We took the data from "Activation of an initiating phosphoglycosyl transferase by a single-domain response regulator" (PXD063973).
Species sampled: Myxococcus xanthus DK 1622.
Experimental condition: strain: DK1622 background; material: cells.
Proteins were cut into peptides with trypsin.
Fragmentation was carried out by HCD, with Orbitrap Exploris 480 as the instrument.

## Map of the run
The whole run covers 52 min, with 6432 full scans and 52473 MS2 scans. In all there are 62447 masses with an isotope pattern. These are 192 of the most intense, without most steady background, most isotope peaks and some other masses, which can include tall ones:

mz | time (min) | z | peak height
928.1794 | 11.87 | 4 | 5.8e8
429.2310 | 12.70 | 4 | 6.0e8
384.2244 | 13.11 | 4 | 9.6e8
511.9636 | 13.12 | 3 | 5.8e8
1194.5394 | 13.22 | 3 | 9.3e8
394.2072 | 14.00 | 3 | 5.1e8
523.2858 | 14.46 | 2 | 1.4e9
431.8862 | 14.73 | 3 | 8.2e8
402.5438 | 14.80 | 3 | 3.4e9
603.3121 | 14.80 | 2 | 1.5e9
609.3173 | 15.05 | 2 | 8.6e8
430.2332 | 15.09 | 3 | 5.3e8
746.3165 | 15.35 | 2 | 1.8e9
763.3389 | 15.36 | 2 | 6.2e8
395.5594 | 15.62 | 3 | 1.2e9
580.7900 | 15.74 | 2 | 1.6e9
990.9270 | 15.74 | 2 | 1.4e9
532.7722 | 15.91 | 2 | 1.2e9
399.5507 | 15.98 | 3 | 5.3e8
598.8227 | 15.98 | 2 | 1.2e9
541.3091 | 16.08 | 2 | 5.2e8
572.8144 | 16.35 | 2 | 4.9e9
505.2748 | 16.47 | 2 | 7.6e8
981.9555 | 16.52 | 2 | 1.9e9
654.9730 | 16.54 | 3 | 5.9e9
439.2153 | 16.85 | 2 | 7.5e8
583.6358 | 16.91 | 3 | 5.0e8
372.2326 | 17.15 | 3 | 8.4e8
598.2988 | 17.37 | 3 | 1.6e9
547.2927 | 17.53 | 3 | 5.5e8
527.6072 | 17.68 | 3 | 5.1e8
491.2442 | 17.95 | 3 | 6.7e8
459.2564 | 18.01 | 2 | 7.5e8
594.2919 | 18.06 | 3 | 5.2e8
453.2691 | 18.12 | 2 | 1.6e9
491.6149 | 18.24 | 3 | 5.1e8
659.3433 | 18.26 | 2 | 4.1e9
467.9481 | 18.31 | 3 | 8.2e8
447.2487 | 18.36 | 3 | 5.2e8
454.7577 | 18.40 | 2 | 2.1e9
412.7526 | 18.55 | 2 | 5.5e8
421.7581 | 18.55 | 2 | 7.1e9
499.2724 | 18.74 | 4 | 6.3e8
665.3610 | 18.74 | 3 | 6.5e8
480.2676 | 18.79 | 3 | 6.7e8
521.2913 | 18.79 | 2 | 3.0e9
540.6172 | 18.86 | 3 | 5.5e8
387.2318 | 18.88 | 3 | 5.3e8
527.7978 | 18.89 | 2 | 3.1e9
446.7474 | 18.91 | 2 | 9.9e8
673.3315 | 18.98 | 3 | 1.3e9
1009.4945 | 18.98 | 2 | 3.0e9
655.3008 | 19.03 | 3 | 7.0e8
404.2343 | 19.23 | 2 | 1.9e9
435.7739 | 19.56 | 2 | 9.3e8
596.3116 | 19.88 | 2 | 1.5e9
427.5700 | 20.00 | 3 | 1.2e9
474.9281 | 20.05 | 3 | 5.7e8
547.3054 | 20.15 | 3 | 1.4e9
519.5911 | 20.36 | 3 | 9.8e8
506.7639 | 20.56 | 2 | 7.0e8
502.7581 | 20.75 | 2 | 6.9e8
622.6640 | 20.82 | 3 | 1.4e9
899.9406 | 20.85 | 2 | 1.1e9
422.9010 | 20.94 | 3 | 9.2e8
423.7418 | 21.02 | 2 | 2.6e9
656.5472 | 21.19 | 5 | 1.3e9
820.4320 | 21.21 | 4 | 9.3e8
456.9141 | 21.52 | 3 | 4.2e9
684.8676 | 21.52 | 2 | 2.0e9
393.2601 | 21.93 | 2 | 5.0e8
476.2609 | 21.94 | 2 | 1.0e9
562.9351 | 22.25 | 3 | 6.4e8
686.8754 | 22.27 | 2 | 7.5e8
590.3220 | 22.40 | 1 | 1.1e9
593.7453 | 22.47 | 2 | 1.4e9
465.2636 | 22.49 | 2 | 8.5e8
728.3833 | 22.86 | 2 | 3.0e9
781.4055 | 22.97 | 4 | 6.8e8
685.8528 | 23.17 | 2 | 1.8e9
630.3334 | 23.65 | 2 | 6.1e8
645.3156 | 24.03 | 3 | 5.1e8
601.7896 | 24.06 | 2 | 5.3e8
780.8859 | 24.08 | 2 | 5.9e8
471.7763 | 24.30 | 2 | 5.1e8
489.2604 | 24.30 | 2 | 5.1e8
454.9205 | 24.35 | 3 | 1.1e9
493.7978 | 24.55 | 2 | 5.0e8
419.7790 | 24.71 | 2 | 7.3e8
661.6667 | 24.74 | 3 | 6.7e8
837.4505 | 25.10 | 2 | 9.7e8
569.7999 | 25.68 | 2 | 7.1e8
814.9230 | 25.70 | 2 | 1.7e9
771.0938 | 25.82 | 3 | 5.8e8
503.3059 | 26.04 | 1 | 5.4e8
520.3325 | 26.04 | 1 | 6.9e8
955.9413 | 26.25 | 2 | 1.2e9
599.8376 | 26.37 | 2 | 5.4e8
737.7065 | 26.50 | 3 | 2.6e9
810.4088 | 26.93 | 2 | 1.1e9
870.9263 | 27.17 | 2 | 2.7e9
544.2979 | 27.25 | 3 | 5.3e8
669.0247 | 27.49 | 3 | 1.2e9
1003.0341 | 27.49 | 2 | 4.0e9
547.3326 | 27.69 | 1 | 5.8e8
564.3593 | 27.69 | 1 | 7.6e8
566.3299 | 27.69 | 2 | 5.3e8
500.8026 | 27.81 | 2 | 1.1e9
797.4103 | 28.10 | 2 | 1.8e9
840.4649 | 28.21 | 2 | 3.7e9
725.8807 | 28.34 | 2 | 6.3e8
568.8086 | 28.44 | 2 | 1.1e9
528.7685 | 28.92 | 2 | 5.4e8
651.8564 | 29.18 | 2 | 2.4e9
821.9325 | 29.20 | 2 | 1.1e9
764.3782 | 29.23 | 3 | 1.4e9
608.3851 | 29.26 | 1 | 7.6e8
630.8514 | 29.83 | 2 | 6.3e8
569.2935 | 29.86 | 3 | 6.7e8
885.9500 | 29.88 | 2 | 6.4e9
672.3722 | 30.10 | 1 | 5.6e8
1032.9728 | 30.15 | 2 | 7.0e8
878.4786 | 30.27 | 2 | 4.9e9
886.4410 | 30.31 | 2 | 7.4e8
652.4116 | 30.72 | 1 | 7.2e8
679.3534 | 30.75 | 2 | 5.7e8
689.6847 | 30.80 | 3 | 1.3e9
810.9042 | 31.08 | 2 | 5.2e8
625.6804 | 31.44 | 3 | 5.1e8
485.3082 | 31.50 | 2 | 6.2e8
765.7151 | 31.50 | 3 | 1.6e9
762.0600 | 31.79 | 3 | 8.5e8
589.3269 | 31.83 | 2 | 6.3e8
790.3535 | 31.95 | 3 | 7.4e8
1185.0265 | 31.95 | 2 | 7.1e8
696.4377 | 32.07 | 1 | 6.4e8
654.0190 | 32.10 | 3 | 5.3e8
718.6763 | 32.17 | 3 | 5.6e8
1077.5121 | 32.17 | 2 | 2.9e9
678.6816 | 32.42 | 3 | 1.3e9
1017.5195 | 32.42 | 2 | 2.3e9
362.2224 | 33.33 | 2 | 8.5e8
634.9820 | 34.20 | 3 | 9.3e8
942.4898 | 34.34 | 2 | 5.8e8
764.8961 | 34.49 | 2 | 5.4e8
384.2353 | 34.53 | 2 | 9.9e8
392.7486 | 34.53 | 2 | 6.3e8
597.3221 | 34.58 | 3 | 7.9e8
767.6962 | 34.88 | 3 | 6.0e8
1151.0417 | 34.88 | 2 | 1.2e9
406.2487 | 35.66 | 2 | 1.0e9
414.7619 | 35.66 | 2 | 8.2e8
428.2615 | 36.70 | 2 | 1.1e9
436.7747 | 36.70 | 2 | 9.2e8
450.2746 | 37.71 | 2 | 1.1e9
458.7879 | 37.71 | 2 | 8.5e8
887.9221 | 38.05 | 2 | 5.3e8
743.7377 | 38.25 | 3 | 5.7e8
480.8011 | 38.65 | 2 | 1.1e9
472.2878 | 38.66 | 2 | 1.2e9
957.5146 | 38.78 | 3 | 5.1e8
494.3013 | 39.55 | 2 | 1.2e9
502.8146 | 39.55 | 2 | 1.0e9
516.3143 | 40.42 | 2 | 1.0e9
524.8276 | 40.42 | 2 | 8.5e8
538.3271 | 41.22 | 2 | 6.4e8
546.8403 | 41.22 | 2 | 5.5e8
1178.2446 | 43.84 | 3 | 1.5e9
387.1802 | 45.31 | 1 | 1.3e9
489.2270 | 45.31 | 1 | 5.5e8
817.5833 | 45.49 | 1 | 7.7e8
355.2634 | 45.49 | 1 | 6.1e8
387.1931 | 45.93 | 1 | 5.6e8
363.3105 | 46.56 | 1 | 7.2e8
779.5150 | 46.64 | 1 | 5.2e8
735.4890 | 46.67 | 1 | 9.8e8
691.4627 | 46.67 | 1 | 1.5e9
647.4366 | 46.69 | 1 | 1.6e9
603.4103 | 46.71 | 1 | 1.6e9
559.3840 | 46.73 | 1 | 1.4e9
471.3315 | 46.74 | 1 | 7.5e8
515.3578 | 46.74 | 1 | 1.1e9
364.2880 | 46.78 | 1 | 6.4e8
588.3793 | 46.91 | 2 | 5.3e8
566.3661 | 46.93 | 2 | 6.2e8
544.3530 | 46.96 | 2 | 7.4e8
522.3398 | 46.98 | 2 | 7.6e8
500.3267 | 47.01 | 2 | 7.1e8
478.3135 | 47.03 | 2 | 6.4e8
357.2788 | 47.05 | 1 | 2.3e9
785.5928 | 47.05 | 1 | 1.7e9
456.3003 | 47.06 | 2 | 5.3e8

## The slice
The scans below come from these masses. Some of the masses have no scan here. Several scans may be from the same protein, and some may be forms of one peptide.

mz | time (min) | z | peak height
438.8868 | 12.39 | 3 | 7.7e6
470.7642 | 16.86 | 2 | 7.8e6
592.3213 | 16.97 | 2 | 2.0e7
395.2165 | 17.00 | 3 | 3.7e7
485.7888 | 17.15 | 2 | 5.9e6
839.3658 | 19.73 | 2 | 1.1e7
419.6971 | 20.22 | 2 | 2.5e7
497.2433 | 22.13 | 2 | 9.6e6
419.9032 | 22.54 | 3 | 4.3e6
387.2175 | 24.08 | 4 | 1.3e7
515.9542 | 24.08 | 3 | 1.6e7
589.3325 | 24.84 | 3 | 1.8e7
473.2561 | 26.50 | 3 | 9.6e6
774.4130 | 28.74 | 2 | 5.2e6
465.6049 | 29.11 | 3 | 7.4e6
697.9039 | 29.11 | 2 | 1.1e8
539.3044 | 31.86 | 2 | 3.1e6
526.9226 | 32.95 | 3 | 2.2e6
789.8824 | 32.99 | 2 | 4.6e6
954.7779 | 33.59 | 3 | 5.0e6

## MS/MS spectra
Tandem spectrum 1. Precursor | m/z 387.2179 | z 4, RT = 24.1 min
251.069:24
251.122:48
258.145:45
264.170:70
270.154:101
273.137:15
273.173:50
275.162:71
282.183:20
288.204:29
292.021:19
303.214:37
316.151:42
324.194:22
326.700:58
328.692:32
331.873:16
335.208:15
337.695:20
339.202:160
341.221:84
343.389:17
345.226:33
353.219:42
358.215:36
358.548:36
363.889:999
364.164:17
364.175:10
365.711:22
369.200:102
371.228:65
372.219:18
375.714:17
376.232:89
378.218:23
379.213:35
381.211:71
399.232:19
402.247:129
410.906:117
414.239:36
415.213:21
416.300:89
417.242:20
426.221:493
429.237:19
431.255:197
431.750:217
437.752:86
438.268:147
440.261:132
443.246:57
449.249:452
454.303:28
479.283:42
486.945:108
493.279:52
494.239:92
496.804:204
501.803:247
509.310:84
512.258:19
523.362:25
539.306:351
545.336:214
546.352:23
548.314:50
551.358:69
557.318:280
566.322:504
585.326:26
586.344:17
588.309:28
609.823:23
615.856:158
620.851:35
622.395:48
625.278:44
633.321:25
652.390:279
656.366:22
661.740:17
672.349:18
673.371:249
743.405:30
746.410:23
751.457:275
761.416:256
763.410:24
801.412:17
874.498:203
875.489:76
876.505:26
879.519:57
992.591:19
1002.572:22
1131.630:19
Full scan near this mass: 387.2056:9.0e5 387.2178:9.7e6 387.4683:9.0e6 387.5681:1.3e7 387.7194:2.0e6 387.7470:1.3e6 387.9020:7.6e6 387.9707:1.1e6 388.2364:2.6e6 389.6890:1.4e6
Marked peaks:
mz,ion
303.21,y2
416.30,y3
545.34,y4
273.17,y4²⁺
337.70,y5²⁺
761.42,y6
381.21,y6²⁺
874.50,y7
437.75,y7²⁺
501.80,y8²⁺
1131.63,y9
566.32,y9²⁺
615.86,y10²⁺
410.91,y10³⁺
673.37,y11²⁺
449.25,y11³⁺
486.95,y12³⁺
316.15,b3
415.21,b4
672.35,b6
264.17,y4-H2O²⁺
656.37,y5-H2O
328.69,y5-H2O²⁺
743.41,y6-H2O
429.24,y7-NH3²⁺
557.32,y9-H2O²⁺
353.22,int(EKL-H2O)
371.23,int(EKL)
399.23,int(ELR)
Sequence: SLDVEKLSEELRK - 99%
Source protein: DNA-directed RNA polymerase subunit beta' (rpoC, Q1D7U2)
Apparently also in the isolation window: APLQVLLGHGR, 3+, precursor 387.57. Ions: b3 282.18, y3 369.20, y4 426.22, b5 509.31, y5 539.31, b6 622.40, y6 652.39, y7 751.46, y8 879.52

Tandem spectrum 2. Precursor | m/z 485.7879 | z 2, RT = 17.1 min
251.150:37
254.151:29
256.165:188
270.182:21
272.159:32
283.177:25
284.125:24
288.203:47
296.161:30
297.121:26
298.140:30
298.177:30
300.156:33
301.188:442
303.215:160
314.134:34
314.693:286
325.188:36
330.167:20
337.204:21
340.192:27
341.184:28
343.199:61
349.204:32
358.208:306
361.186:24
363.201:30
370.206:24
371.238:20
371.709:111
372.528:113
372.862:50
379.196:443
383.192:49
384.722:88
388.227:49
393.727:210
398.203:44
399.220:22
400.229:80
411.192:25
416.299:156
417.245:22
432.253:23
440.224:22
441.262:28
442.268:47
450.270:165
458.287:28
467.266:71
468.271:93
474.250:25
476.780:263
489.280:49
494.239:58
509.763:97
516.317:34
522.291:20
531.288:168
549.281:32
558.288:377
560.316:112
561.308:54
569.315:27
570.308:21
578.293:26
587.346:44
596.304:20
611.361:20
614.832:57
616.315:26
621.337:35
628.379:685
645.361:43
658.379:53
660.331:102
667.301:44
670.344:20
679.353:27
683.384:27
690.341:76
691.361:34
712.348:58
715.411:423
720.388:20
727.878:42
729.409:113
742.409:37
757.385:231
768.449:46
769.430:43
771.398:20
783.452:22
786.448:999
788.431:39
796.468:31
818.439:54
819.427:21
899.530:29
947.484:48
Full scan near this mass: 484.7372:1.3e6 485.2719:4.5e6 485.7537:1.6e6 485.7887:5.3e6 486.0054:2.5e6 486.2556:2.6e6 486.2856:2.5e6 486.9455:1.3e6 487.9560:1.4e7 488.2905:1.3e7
Marked peaks:
mz,ion
288.20,y2
416.30,y3
628.38,y5
314.69,y5²⁺
715.41,y6
358.21,y6²⁺
786.45,y7
393.73,y7²⁺
899.53,y8
450.27,y8²⁺
256.17,b3
343.20,b4
349.20,y6-H2O²⁺
384.72,y7-H2O²⁺
441.26,y8-H2O²⁺
325.19,b4-H2O
476.78,p-H2O²⁺
254.15,int(LAS-H2O)
272.16,int(LAS)
341.18,int(PDK)
Sequence: ALASPDKIR - 99%
Source protein: DNA-directed RNA polymerase subunit beta' (rpoC, Q1D7U2)

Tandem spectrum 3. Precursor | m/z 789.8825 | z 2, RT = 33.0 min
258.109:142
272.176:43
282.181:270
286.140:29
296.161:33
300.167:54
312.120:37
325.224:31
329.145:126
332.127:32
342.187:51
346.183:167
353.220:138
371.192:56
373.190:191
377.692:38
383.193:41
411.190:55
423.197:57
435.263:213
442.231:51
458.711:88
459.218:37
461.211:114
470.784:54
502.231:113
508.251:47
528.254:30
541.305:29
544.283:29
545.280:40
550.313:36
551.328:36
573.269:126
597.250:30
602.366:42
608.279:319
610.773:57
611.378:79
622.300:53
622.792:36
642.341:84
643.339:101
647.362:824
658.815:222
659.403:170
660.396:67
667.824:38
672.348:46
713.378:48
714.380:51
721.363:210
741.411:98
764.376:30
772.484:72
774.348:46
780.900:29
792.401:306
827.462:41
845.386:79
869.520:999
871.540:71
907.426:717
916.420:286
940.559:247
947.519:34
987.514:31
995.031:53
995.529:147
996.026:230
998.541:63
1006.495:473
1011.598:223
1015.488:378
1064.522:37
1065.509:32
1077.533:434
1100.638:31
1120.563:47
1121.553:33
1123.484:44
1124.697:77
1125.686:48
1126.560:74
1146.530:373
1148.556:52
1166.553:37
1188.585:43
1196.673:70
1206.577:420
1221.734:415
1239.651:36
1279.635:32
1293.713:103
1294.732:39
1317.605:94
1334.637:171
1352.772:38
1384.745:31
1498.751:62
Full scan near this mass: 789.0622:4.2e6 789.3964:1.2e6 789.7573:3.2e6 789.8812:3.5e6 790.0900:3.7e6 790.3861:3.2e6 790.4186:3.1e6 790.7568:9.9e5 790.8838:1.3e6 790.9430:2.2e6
Marked peaks:
mz,ion
346.18,y3
461.21,y4
608.28,y5
721.36,y6
792.40,y7
907.43,y8
1006.50,y9
1077.53,y10
1206.58,y11
1334.64,y12
667.82,y12²⁺
373.19,b3
502.23,b4
573.27,b5
1317.61,y12-NH3
658.82,y12-H2O²⁺
545.28,a5
286.14,int(AVD)
329.15,int(QEA)
371.19,int(LQE)
442.23,int(LQEA)
Sequence: MLQEAVDALFDNGR - 99%
Source protein: DNA-directed RNA polymerase subunit beta' (rpoC, Q1D7U2)

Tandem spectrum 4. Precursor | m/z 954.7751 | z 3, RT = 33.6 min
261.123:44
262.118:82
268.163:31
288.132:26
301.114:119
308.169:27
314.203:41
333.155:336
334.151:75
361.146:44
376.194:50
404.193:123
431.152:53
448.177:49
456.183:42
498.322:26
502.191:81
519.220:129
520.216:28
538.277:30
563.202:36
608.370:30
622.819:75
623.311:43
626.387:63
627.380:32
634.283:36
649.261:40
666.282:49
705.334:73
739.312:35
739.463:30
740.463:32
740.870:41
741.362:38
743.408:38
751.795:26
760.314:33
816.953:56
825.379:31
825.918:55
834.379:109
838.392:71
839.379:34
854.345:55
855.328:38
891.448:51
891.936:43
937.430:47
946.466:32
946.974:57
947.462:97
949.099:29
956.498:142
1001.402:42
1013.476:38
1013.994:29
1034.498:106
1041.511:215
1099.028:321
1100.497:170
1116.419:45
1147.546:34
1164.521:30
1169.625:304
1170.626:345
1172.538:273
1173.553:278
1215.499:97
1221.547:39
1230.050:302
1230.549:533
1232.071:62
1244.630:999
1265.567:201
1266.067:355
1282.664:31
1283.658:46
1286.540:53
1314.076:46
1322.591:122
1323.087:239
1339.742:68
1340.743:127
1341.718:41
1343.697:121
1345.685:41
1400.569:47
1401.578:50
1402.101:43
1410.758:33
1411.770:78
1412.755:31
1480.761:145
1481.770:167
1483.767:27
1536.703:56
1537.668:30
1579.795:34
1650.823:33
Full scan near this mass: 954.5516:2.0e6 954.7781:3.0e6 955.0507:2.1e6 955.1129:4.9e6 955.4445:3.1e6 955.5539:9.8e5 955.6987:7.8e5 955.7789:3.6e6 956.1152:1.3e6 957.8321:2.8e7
Marked peaks:
mz,ion
705.33,y6
834.38,y7
947.46,y8
1034.50,y9
1244.63,y11
622.82,y11²⁺
1343.70,y12
1480.76,y13
740.87,y13²⁺
1579.80,y14
891.45,y16²⁺
1041.51,y19²⁺
1099.03,y20²⁺
1172.54,y21²⁺
1230.05,y22²⁺
1265.57,y23²⁺
1322.59,y24²⁺
333.16,b3
404.19,b4
519.22,b5
666.28,b6
760.31,b14²⁺
946.47,y17-H2O²⁺
946.97,y17-NH3²⁺
1221.55,y22-NH3²⁺
1314.08,y24-NH3²⁺
502.19,b5-NH3
649.26,b6-NH3
751.80,b14-NH3²⁺
949.10,p-NH3³⁺
262.12,int(FN)
301.11,int(NAD)
308.17,int(AVH)
1230.55,y22²⁺ iso1
1266.07,y23²⁺ iso1
1323.09,y24²⁺ iso1
1481.77,y13 iso1
Sequence: AFNADFDGDQMAVHVPLSIEAQMEAR - 99%
Source protein: DNA-directed RNA polymerase subunit beta' (rpoC, Q1D7U2)

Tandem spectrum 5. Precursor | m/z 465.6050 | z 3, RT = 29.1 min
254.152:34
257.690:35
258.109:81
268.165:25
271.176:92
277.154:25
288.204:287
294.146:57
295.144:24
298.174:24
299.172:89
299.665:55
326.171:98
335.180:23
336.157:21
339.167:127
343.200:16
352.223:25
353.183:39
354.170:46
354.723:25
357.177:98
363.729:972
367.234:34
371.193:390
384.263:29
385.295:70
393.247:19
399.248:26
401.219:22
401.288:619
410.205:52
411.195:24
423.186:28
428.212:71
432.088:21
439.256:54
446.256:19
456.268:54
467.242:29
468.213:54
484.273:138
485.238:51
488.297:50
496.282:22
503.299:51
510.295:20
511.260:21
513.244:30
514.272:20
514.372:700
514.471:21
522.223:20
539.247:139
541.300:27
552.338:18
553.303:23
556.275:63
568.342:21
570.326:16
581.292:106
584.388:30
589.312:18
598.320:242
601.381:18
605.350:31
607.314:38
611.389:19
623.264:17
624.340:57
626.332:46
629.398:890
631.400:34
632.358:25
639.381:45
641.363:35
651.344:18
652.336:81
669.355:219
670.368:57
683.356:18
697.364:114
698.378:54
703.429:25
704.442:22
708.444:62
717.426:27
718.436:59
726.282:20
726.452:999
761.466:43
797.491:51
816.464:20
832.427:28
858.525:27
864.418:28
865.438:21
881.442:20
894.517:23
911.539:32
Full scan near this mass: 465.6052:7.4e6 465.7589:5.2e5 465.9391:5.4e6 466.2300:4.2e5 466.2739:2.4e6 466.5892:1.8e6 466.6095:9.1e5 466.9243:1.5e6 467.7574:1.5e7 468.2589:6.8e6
Marked peaks:
mz,ion
288.20,y2
401.29,y3
514.37,y4
257.69,y4²⁺
629.40,y5
726.45,y6
363.73,y6²⁺
797.49,y7
399.25,y7²⁺
911.54,y8
456.27,y8²⁺
641.36,y11²⁺
371.19,b3
484.27,b4
598.32,b5
669.36,b6
881.44,b8
271.18,y2-NH3
384.26,y3-NH3
611.39,y5-H2O
708.44,y6-H2O
354.72,y6-H2O²⁺
632.36,y11-H2O²⁺
353.18,b3-H2O
354.17,b3-NH3
581.29,b5-NH3
651.34,b6-H2O
652.34,b6-NH3
864.42,b8-NH3
343.20,a3
570.33,a5
258.11,int(QE)
299.17,int(LNA)
326.17,int(PDI)
339.17,int(ELN-H2O)
357.18,int(ELN)
428.21,int(ELNA)
439.26,int(PDII)
485.24,int(QELN)
552.34,int(PDIII)
Sequence: LQELNAPDIIIR - 99%
Source protein: DNA-directed RNA polymerase subunit beta' (rpoC, Q1D7U2)

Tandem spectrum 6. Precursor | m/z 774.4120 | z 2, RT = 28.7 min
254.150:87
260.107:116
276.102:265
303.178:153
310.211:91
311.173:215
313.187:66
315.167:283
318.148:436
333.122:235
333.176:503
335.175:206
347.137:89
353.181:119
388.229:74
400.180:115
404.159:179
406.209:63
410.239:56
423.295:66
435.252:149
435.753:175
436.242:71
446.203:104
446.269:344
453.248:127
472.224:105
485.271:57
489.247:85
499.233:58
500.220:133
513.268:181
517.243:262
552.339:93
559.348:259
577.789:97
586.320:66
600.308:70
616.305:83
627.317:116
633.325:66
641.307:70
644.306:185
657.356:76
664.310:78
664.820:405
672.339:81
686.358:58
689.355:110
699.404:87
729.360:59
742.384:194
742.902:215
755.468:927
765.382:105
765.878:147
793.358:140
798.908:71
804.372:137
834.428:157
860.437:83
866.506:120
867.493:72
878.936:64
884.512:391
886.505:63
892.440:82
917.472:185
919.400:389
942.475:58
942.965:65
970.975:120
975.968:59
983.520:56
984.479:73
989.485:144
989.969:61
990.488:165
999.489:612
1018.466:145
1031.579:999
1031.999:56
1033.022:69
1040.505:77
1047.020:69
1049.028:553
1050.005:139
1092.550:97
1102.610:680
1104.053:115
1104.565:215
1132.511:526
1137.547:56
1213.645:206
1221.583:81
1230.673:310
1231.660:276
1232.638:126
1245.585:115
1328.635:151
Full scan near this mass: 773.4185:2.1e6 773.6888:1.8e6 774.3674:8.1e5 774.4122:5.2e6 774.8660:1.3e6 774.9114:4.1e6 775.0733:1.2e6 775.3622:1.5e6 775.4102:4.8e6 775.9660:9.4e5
Marked peaks:
mz,ion
333.18,y3
446.27,y4
559.35,y5
755.47,y7
884.51,y8
1031.58,y9
1102.61,y10
1230.67,y11
689.36,y12²⁺
318.15,b3
446.20,b4
517.24,b5
664.31,b6
793.36,b7
989.49,b9
315.17,y3-H2O
866.51,y8-H2O
867.49,y8-NH3
1213.65,y11-NH3
657.36,y12-CH4SO²⁺
254.15,b3-CH4SO
453.25,b5-CH4SO
499.23,b5-H2O
500.22,b5-NH3
729.36,b7-CH4SO
489.25,a5
310.21,int(PVL)
333.12,int(GM[Oxidation]Q)
347.14,int(M[Oxidation]QA)
404.16,int(GM[Oxidation]QA)
423.30,int(PVLI)
552.34,int(PVLIE)
990.49,b9 iso1
Sequence: LGM[Oxidation]QAFEPVLIEGK - 99%
Source protein: DNA-directed RNA polymerase subunit beta' (rpoC, Q1D7U2)
Apparently also in the isolation window: GYPVNVDYTFSMR, 2+, precursor 774.86. Ions: y5 641.31, y6 804.37, y7 919.40, y8 1018.47, y9 1132.51, y11 1328.64

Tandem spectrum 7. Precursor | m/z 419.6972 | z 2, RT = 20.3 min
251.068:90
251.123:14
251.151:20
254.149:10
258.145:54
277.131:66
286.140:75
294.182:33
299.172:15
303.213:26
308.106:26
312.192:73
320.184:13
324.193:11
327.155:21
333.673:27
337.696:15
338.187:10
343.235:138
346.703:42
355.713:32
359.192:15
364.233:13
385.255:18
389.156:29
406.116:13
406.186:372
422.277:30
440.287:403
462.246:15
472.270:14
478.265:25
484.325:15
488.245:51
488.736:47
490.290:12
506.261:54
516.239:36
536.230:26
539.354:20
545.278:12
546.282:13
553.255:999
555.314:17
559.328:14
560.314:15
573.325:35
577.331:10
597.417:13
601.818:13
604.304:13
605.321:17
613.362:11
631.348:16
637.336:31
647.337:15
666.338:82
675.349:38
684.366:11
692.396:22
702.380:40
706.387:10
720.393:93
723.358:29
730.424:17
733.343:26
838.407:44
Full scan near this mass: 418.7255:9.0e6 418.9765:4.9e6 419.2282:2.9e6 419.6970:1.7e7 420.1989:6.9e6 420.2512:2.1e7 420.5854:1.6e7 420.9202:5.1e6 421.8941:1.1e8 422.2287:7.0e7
Marked peaks:
mz,ion
406.19,y3
553.26,y4
277.13,y4²⁺
666.34,y5
333.67,y5²⁺
723.36,y6
286.14,b3
389.16,y3-NH3
536.23,y4-NH3
258.15,a3
308.11,int(FC[Carbamidomethyl])
Sequence: DGLFC[Carbamidomethyl]AR - 90%
Source protein: DNA-directed RNA polymerase subunit beta' (rpoC, Q1D7U2)
Apparently also in the isolation window: TIKETFVPPVK, 3+, precursor 420.25. Ions: b3 343.24, y4 440.29, y5 539.35, b5 573.33, b6 720.39

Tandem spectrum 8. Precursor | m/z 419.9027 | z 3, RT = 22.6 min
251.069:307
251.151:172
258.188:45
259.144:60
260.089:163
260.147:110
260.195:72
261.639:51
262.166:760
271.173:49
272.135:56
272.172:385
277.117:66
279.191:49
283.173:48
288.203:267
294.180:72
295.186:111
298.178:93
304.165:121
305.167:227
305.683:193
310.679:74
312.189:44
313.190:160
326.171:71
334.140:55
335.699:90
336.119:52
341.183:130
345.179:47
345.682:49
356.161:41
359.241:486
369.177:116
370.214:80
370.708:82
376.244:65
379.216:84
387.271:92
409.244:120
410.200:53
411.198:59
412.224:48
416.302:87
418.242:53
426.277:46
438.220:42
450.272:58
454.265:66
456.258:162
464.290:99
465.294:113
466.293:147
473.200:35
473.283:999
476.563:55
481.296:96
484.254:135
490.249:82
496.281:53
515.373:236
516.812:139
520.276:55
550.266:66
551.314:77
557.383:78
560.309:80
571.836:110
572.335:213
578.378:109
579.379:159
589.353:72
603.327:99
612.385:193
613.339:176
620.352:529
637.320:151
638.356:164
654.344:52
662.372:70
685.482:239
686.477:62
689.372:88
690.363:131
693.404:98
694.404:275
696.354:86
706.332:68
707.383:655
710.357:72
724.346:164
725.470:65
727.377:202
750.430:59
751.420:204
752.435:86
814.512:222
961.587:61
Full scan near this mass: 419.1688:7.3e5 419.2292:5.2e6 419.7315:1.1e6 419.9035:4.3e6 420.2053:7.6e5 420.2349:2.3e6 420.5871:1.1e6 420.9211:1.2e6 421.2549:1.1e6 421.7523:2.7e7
Marked peaks:
mz,ion
288.20,y2
359.24,y3
473.28,y4
620.35,y5
310.68,y5²⁺
707.38,y6
341.18,b3
551.31,b5
638.36,b6
271.17,y2-NH3
456.26,y4-NH3
603.33,y5-NH3
689.37,y6-H2O
690.36,y6-NH3
345.68,y6-NH3²⁺
313.19,a3
298.18,int(PLS)
326.17,int(DPL)
454.27,int(KDPL)
Sequence: PKDPLSFNAIR - 99%
Source protein: DNA-directed RNA polymerase subunit beta' (rpoC, Q1D7U2)

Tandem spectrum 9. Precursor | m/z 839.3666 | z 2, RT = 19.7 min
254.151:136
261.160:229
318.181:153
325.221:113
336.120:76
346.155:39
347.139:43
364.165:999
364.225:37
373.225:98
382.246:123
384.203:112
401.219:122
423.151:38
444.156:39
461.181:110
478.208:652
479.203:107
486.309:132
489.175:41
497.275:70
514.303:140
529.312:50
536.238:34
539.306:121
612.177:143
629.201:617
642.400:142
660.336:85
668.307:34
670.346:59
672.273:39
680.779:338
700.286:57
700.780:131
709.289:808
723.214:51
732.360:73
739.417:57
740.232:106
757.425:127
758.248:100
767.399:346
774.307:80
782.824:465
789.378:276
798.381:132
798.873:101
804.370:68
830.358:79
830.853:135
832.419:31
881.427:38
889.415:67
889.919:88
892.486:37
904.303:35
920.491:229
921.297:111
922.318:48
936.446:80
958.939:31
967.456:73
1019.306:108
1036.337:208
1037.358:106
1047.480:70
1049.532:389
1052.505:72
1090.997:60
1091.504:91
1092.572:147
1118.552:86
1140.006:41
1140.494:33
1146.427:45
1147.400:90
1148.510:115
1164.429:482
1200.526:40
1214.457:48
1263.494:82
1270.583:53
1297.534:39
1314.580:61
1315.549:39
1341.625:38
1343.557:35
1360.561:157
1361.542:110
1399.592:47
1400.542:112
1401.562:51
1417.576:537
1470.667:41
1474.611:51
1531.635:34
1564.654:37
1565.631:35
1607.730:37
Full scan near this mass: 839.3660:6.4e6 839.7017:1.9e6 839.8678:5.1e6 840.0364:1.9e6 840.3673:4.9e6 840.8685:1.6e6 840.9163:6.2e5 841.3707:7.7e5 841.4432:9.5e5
Marked peaks:
mz,ion
364.17,y3
478.21,y4
629.20,y5
758.25,y6
1036.34,y8
1164.43,y9
1263.49,y10
1360.56,y11
680.78,y11²⁺
1417.58,y12
709.29,y12²⁺
1564.65,y13
782.82,y13²⁺
261.16,b2
318.18,b3
514.30,b5
642.40,b6
757.43,b7
920.49,b8
1049.53,b9
1200.53,b10
1314.58,b11
1474.61,b12
1531.64,b13
346.16,y3-H2O
347.14,y3-NH3
461.18,y4-NH3
612.18,y5-NH3
740.23,y6-H2O
1019.31,y8-NH3
1146.43,y9-H2O
1147.40,y9-NH3
672.27,y11-NH3²⁺
1400.54,y12-NH3
700.29,y12-H2O²⁺
700.78,y12-NH3²⁺
774.31,y13-NH3²⁺
739.42,b7-H2O
1297.53,b11-NH3
486.31,a5
830.36,p-H2O²⁺
830.85,p-NH3²⁺
254.15,int(GPV)
325.22,int(PVK)
382.25,int(GPVK)
401.22,int(FGPV)
536.24,int(KDYE)
732.36,int(PVKDYE)
Sequence: IFGPVKDYEC[Trioxidation]NC[Carbamidomethyl]GK - 90%
Source protein: DNA-directed RNA polymerase subunit beta' (rpoC, Q1D7U2)

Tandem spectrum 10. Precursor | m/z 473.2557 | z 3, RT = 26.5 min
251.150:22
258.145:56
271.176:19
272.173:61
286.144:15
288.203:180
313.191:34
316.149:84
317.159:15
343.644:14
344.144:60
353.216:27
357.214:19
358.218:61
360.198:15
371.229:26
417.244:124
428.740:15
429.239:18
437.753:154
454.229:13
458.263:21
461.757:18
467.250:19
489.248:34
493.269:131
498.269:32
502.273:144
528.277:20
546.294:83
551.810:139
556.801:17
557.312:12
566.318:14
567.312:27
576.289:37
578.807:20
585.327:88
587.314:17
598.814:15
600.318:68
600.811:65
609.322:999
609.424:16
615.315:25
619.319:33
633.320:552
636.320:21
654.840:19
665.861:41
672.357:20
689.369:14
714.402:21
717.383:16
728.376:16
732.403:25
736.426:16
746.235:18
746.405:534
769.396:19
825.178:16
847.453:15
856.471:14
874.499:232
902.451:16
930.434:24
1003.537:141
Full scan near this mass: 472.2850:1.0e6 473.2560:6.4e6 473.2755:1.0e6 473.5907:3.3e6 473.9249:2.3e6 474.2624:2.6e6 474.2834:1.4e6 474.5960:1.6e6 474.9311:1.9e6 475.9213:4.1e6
Compared with scan 1, the neutral mass is about 128.10 Da lighter. Shared peaks include scan 1's b3 and b6. Shifted by that mass, divided by the ion's charge: that scan's y3 to 288.20 (y2 here), y4 to 417.24 (y3 here), y6 to 633.32 (y5 here), y6²⁺ to 317.16 (y5²⁺ here), y7 to 746.41 (y6 here).
Marked peaks:
mz,ion
288.20,y2
417.24,y3
546.29,y4
633.32,y5
317.16,y5²⁺
746.41,y6
874.50,y7
437.75,y7²⁺
1003.54,y8
502.27,y8²⁺
551.81,y9²⁺
609.32,y10²⁺
665.86,y11²⁺
316.15,b3
672.36,b6
271.18,y2-NH3
528.28,y4-H2O
615.32,y5-H2O
429.24,y7-NH3²⁺
493.27,y8-H2O²⁺
600.32,y10-H2O²⁺
600.81,y10-NH3²⁺
467.25,p-H2O³⁺
258.15,int(EK)
344.14,int(DVE)
353.22,int(EKL-H2O)
357.21,int(VEK)
371.23,int(EKL)
458.26,int(EKLS)
Sequence: SLDVEKLSEELR - 99%
Source protein: DNA-directed RNA polymerase subunit beta' (rpoC, Q1D7U2)

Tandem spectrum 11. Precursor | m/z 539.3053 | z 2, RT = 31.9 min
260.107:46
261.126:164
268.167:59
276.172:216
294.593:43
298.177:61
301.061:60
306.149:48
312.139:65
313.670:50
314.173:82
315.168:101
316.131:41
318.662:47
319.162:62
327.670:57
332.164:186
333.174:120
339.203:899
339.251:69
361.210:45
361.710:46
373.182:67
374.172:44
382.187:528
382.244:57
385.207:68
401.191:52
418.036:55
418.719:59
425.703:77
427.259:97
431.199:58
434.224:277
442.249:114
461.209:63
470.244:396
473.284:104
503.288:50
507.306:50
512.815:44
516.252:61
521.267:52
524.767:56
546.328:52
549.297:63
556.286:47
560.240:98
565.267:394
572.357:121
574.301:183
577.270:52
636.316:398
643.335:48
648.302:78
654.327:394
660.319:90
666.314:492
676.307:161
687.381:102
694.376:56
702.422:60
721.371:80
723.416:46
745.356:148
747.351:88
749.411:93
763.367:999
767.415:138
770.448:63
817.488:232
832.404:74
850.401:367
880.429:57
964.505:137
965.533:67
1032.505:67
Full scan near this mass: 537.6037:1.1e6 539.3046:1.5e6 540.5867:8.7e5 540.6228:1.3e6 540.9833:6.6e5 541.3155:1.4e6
Marked peaks:
mz,ion
817.49,y7
964.51,y8
261.13,b2
332.16,b3
574.30,b5
687.38,b6
268.17,b3-CH4SO
556.29,b5-H2O
770.45,b7-CH4SO
507.31,p-CH4SO²⁺
Sequence: IM[Oxidation]ALELFKP - 60%; or something unlisted - 40%
Source protein: DNA-directed RNA polymerase subunit beta' (rpoC, Q1D7U2), if the peptide is right

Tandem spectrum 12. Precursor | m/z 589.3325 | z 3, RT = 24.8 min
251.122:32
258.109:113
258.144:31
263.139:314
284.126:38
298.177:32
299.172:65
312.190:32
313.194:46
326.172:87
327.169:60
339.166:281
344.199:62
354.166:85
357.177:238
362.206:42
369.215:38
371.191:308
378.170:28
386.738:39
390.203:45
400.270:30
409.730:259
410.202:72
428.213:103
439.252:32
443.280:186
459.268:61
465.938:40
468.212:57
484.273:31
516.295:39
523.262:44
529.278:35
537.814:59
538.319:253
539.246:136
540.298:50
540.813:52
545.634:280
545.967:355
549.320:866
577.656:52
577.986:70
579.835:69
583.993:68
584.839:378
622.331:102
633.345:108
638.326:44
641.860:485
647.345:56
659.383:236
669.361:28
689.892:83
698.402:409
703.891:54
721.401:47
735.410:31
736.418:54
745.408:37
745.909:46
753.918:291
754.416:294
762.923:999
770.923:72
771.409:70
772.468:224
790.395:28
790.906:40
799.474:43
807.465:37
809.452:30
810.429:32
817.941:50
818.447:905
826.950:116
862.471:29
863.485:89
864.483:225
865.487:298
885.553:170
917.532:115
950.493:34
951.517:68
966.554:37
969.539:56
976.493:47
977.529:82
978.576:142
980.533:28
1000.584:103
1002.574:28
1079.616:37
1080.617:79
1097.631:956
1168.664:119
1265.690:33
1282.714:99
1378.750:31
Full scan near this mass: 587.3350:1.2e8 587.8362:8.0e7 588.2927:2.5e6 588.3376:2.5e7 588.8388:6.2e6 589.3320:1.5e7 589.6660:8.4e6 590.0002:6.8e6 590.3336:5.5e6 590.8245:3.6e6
Compared with scan 5, this peptide measures about 371.18 Da heavier. Shared peaks include that scan's b3, b4 and b6. Shifted by that mass, divided by the ion's charge: that scan's y2 to 659.38 (y5 here), y3 to 772.47 (y6 here), y4 to 885.55 (y7 here), y4²⁺ to 443.28 (y7²⁺ here), y5 to 1000.58 (y8 here).
Marked peaks:
mz,ion
390.20,y3
659.38,y5
772.47,y6
386.74,y6²⁺
885.55,y7
443.28,y7²⁺
1000.58,y8
1097.63,y9
549.32,y9²⁺
1168.66,y10
584.84,y10²⁺
1282.71,y11
641.86,y11²⁺
698.40,y12²⁺
465.94,y12³⁺
762.92,y13²⁺
826.95,y14²⁺
371.19,b3
484.27,b4
669.36,b6
258.14,y2-H2O
529.28,y4-NH3
1079.62,y9-H2O
1265.69,y11-NH3
633.35,y11-NH3²⁺
689.89,y12-NH3²⁺
753.92,y13-H2O²⁺
754.42,y13-NH3²⁺
817.94,y14-H2O²⁺
818.45,y14-NH3²⁺
354.17,b3-NH3
258.11,int(QE)
284.13,int(APD)
299.17,int(LNA)
326.17,int(PDI)
339.17,int(ELN-H2O)
357.18,int(ELN)
428.21,int(ELNA)
Sequence: LQELNAPDIIIRNEK - 99%
Source protein: DNA-directed RNA polymerase subunit beta' (rpoC, Q1D7U2)

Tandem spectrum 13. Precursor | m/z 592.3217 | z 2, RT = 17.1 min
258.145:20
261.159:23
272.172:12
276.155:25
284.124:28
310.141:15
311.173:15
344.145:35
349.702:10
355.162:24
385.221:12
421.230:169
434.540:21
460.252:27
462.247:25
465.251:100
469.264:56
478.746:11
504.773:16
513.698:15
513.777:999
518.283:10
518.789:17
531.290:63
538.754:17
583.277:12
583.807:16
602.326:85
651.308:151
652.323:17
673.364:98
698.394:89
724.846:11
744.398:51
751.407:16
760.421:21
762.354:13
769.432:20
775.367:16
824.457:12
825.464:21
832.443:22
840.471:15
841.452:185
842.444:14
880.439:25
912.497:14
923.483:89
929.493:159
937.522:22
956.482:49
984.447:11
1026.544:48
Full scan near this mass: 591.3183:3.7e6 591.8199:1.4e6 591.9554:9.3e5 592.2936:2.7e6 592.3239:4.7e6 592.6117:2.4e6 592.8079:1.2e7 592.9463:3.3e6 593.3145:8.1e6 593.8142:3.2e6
Marked peaks:
mz,ion
276.16,y2
518.28,y4
760.42,y6
923.48,y7
462.25,y7²⁺
518.79,y8²⁺
261.16,b2
258.15,y2-H2O
583.81,p-NH3²⁺
Sequence: FIYNKLEEK - 80%; or something unlisted - 20%
Source protein: DNA-directed RNA polymerase subunit beta' (rpoC, Q1D7U2), if the peptide is right

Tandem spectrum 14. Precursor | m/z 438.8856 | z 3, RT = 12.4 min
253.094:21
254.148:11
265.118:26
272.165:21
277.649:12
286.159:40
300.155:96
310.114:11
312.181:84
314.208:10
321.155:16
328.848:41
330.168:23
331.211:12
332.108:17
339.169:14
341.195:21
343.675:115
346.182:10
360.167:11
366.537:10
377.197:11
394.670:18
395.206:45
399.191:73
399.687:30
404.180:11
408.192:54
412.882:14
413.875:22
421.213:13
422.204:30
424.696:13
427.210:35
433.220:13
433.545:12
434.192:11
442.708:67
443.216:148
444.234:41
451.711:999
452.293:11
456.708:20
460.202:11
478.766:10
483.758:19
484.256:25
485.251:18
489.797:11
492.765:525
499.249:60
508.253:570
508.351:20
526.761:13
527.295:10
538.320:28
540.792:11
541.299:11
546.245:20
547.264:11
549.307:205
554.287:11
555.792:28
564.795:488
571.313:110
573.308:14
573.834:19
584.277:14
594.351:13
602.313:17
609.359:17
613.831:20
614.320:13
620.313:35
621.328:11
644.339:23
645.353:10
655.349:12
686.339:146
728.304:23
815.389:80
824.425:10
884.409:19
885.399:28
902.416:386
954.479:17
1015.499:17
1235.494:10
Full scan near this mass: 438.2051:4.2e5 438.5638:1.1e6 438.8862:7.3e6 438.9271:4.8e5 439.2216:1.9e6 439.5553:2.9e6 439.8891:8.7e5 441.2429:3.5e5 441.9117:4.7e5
Marked peaks:
mz,ion
312.18,y2
443.22,y3
571.31,y4
286.16,y4²⁺
686.34,y5
343.68,y5²⁺
815.39,y6
408.19,y6²⁺
902.42,y7
451.71,y7²⁺
1015.50,y8
508.25,y8²⁺
339.17,y8³⁺
564.80,y9²⁺
300.16,b3
554.29,y4-NH3
277.65,y4-NH3²⁺
399.19,y6-H2O²⁺
399.69,y6-NH3²⁺
884.41,y7-H2O
442.71,y7-H2O²⁺
499.25,y8-H2O²⁺
555.79,y9-H2O²⁺
620.31,y10-H2O²⁺
314.21,int(LIS)
330.17,int(ISE)
332.11,int(SED)
460.20,int(SEDK)
Sequence: GELISEDKMHR - 99%
Source protein: DNA-directed RNA polymerase subunit beta' (rpoC, Q1D7U2)

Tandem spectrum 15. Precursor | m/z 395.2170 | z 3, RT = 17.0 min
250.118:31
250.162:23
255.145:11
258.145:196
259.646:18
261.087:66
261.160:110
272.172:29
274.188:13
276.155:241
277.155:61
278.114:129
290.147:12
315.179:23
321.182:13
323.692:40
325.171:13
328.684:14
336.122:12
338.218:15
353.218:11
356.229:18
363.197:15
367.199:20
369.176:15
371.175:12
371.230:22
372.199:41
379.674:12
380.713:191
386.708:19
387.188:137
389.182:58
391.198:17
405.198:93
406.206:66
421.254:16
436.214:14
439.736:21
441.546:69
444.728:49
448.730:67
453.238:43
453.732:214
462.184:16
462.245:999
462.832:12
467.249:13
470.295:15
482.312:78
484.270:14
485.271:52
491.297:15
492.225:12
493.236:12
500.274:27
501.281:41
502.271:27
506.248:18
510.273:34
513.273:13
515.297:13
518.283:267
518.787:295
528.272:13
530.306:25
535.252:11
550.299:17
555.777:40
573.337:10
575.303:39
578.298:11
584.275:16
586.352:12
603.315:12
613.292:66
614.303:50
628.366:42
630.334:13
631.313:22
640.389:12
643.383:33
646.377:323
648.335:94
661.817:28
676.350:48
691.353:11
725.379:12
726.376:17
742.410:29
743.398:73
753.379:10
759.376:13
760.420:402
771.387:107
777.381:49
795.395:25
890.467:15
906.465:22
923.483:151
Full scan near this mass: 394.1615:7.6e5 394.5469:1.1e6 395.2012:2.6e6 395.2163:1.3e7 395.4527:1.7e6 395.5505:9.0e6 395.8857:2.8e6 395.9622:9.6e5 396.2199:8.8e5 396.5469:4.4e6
Marked peaks:
mz,ion
276.16,y2
405.20,y3
518.28,y4
259.65,y4²⁺
646.38,y5
323.69,y5²⁺
760.42,y6
380.71,y6²⁺
923.48,y7
462.25,y7²⁺
518.79,y8²⁺
261.16,b2
258.15,y2-H2O
387.19,y3-H2O
500.27,y4-H2O
628.37,y5-H2O
315.18,y5-NH3²⁺
742.41,y6-H2O
743.40,y6-NH3
372.20,y6-NH3²⁺
906.47,y7-NH3
453.24,y7-H2O²⁺
453.73,y7-NH3²⁺
325.17,b5-NH3²⁺
250.12,int(YN-CO)
277.16,int(IY)
278.11,int(YN)
353.22,int(KLE-H2O)
356.23,int(NKL)
371.23,int(KLE)
391.20,int(IYN)
406.21,int(YNK)
485.27,int(NKLE)
Sequence: FIYNKLEEK - 99%
Source protein: DNA-directed RNA polymerase subunit beta' (rpoC, Q1D7U2)

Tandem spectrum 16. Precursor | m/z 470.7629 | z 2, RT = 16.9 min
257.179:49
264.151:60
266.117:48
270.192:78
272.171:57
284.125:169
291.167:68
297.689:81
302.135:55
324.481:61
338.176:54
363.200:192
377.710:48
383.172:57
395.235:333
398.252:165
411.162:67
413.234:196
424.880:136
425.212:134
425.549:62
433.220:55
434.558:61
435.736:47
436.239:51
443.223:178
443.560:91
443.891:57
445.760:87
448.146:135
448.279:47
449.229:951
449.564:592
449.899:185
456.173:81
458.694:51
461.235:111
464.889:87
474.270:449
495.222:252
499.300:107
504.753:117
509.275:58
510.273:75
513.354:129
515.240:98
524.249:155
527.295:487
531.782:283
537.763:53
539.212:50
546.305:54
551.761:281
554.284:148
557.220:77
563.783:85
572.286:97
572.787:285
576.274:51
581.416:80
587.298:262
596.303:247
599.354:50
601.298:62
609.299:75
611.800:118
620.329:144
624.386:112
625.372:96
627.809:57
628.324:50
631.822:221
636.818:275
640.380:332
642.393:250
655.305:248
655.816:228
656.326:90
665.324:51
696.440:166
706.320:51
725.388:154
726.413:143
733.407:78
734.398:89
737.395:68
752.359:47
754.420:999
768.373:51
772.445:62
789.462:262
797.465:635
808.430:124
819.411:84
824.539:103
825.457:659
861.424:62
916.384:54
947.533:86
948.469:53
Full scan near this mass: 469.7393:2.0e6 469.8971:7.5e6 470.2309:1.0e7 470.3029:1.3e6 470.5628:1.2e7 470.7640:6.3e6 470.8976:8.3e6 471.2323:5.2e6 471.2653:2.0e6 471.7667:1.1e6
Marked peaks:
mz,ion
270.19,b2
398.25,b3
527.30,b4
264.15,b4²⁺
640.38,b5
754.42,b6
377.71,b6²⁺
825.46,b7
413.23,b7²⁺
284.13,y3-NH3
510.27,b4-NH3
737.40,b6-NH3
808.43,b7-NH3
499.30,a4
797.47,a7
Sequence: RLQELNAP - 95%
Source protein: DNA-directed RNA polymerase subunit beta' (rpoC, Q1D7U2)

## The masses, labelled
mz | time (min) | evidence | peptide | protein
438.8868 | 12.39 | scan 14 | GELISEDKMHR | rpoC
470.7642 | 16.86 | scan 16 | RLQELNAP | rpoC
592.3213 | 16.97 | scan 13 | FIYNKLEEK (uncertain) | rpoC, if the peptide is right
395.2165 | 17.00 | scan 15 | FIYNKLEEK | rpoC
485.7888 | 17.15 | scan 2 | ALASPDKIR | rpoC
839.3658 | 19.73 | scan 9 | IFGPVKDYEC[Trioxidation]NC[Carbamidomethyl]GK | rpoC
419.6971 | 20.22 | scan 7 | DGLFC[Carbamidomethyl]AR | rpoC
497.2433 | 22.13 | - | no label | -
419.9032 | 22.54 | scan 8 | PKDPLSFNAIR | rpoC
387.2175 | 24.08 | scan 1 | SLDVEKLSEELRK | rpoC
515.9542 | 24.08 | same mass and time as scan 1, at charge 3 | SLDVEKLSEELRK | rpoC
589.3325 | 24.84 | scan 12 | LQELNAPDIIIRNEK | rpoC
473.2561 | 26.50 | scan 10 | SLDVEKLSEELR | rpoC
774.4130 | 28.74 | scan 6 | LGM[Oxidation]QAFEPVLIEGK | rpoC
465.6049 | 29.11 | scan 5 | LQELNAPDIIIR | rpoC
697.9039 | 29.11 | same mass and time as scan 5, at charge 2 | LQELNAPDIIIR | rpoC
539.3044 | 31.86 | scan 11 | IM[Oxidation]ALELFKP (uncertain) | rpoC, if the peptide is right
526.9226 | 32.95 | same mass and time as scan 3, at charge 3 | MLQEAVDALFDNGR | rpoC
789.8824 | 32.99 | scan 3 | MLQEAVDALFDNGR | rpoC
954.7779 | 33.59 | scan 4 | AFNADFDGDQMAVHVPLSIEAQMEAR | rpoC

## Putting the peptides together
- Scans 1, 2, 3, 4, 5, 6, 7, 8, 9, 10, 12, 14, 15 and 16: 14 peptides of DNA-directed RNA polymerase subunit beta' (rpoC, Q1D7U2). These scans cover residues 11-21, 23-31, 54-74, 157-167, 192-204, 282-297, 299-312, 381-389, 433-446 and 457-482 of its 1403 residues. Scans 11 and 13 may belong here too.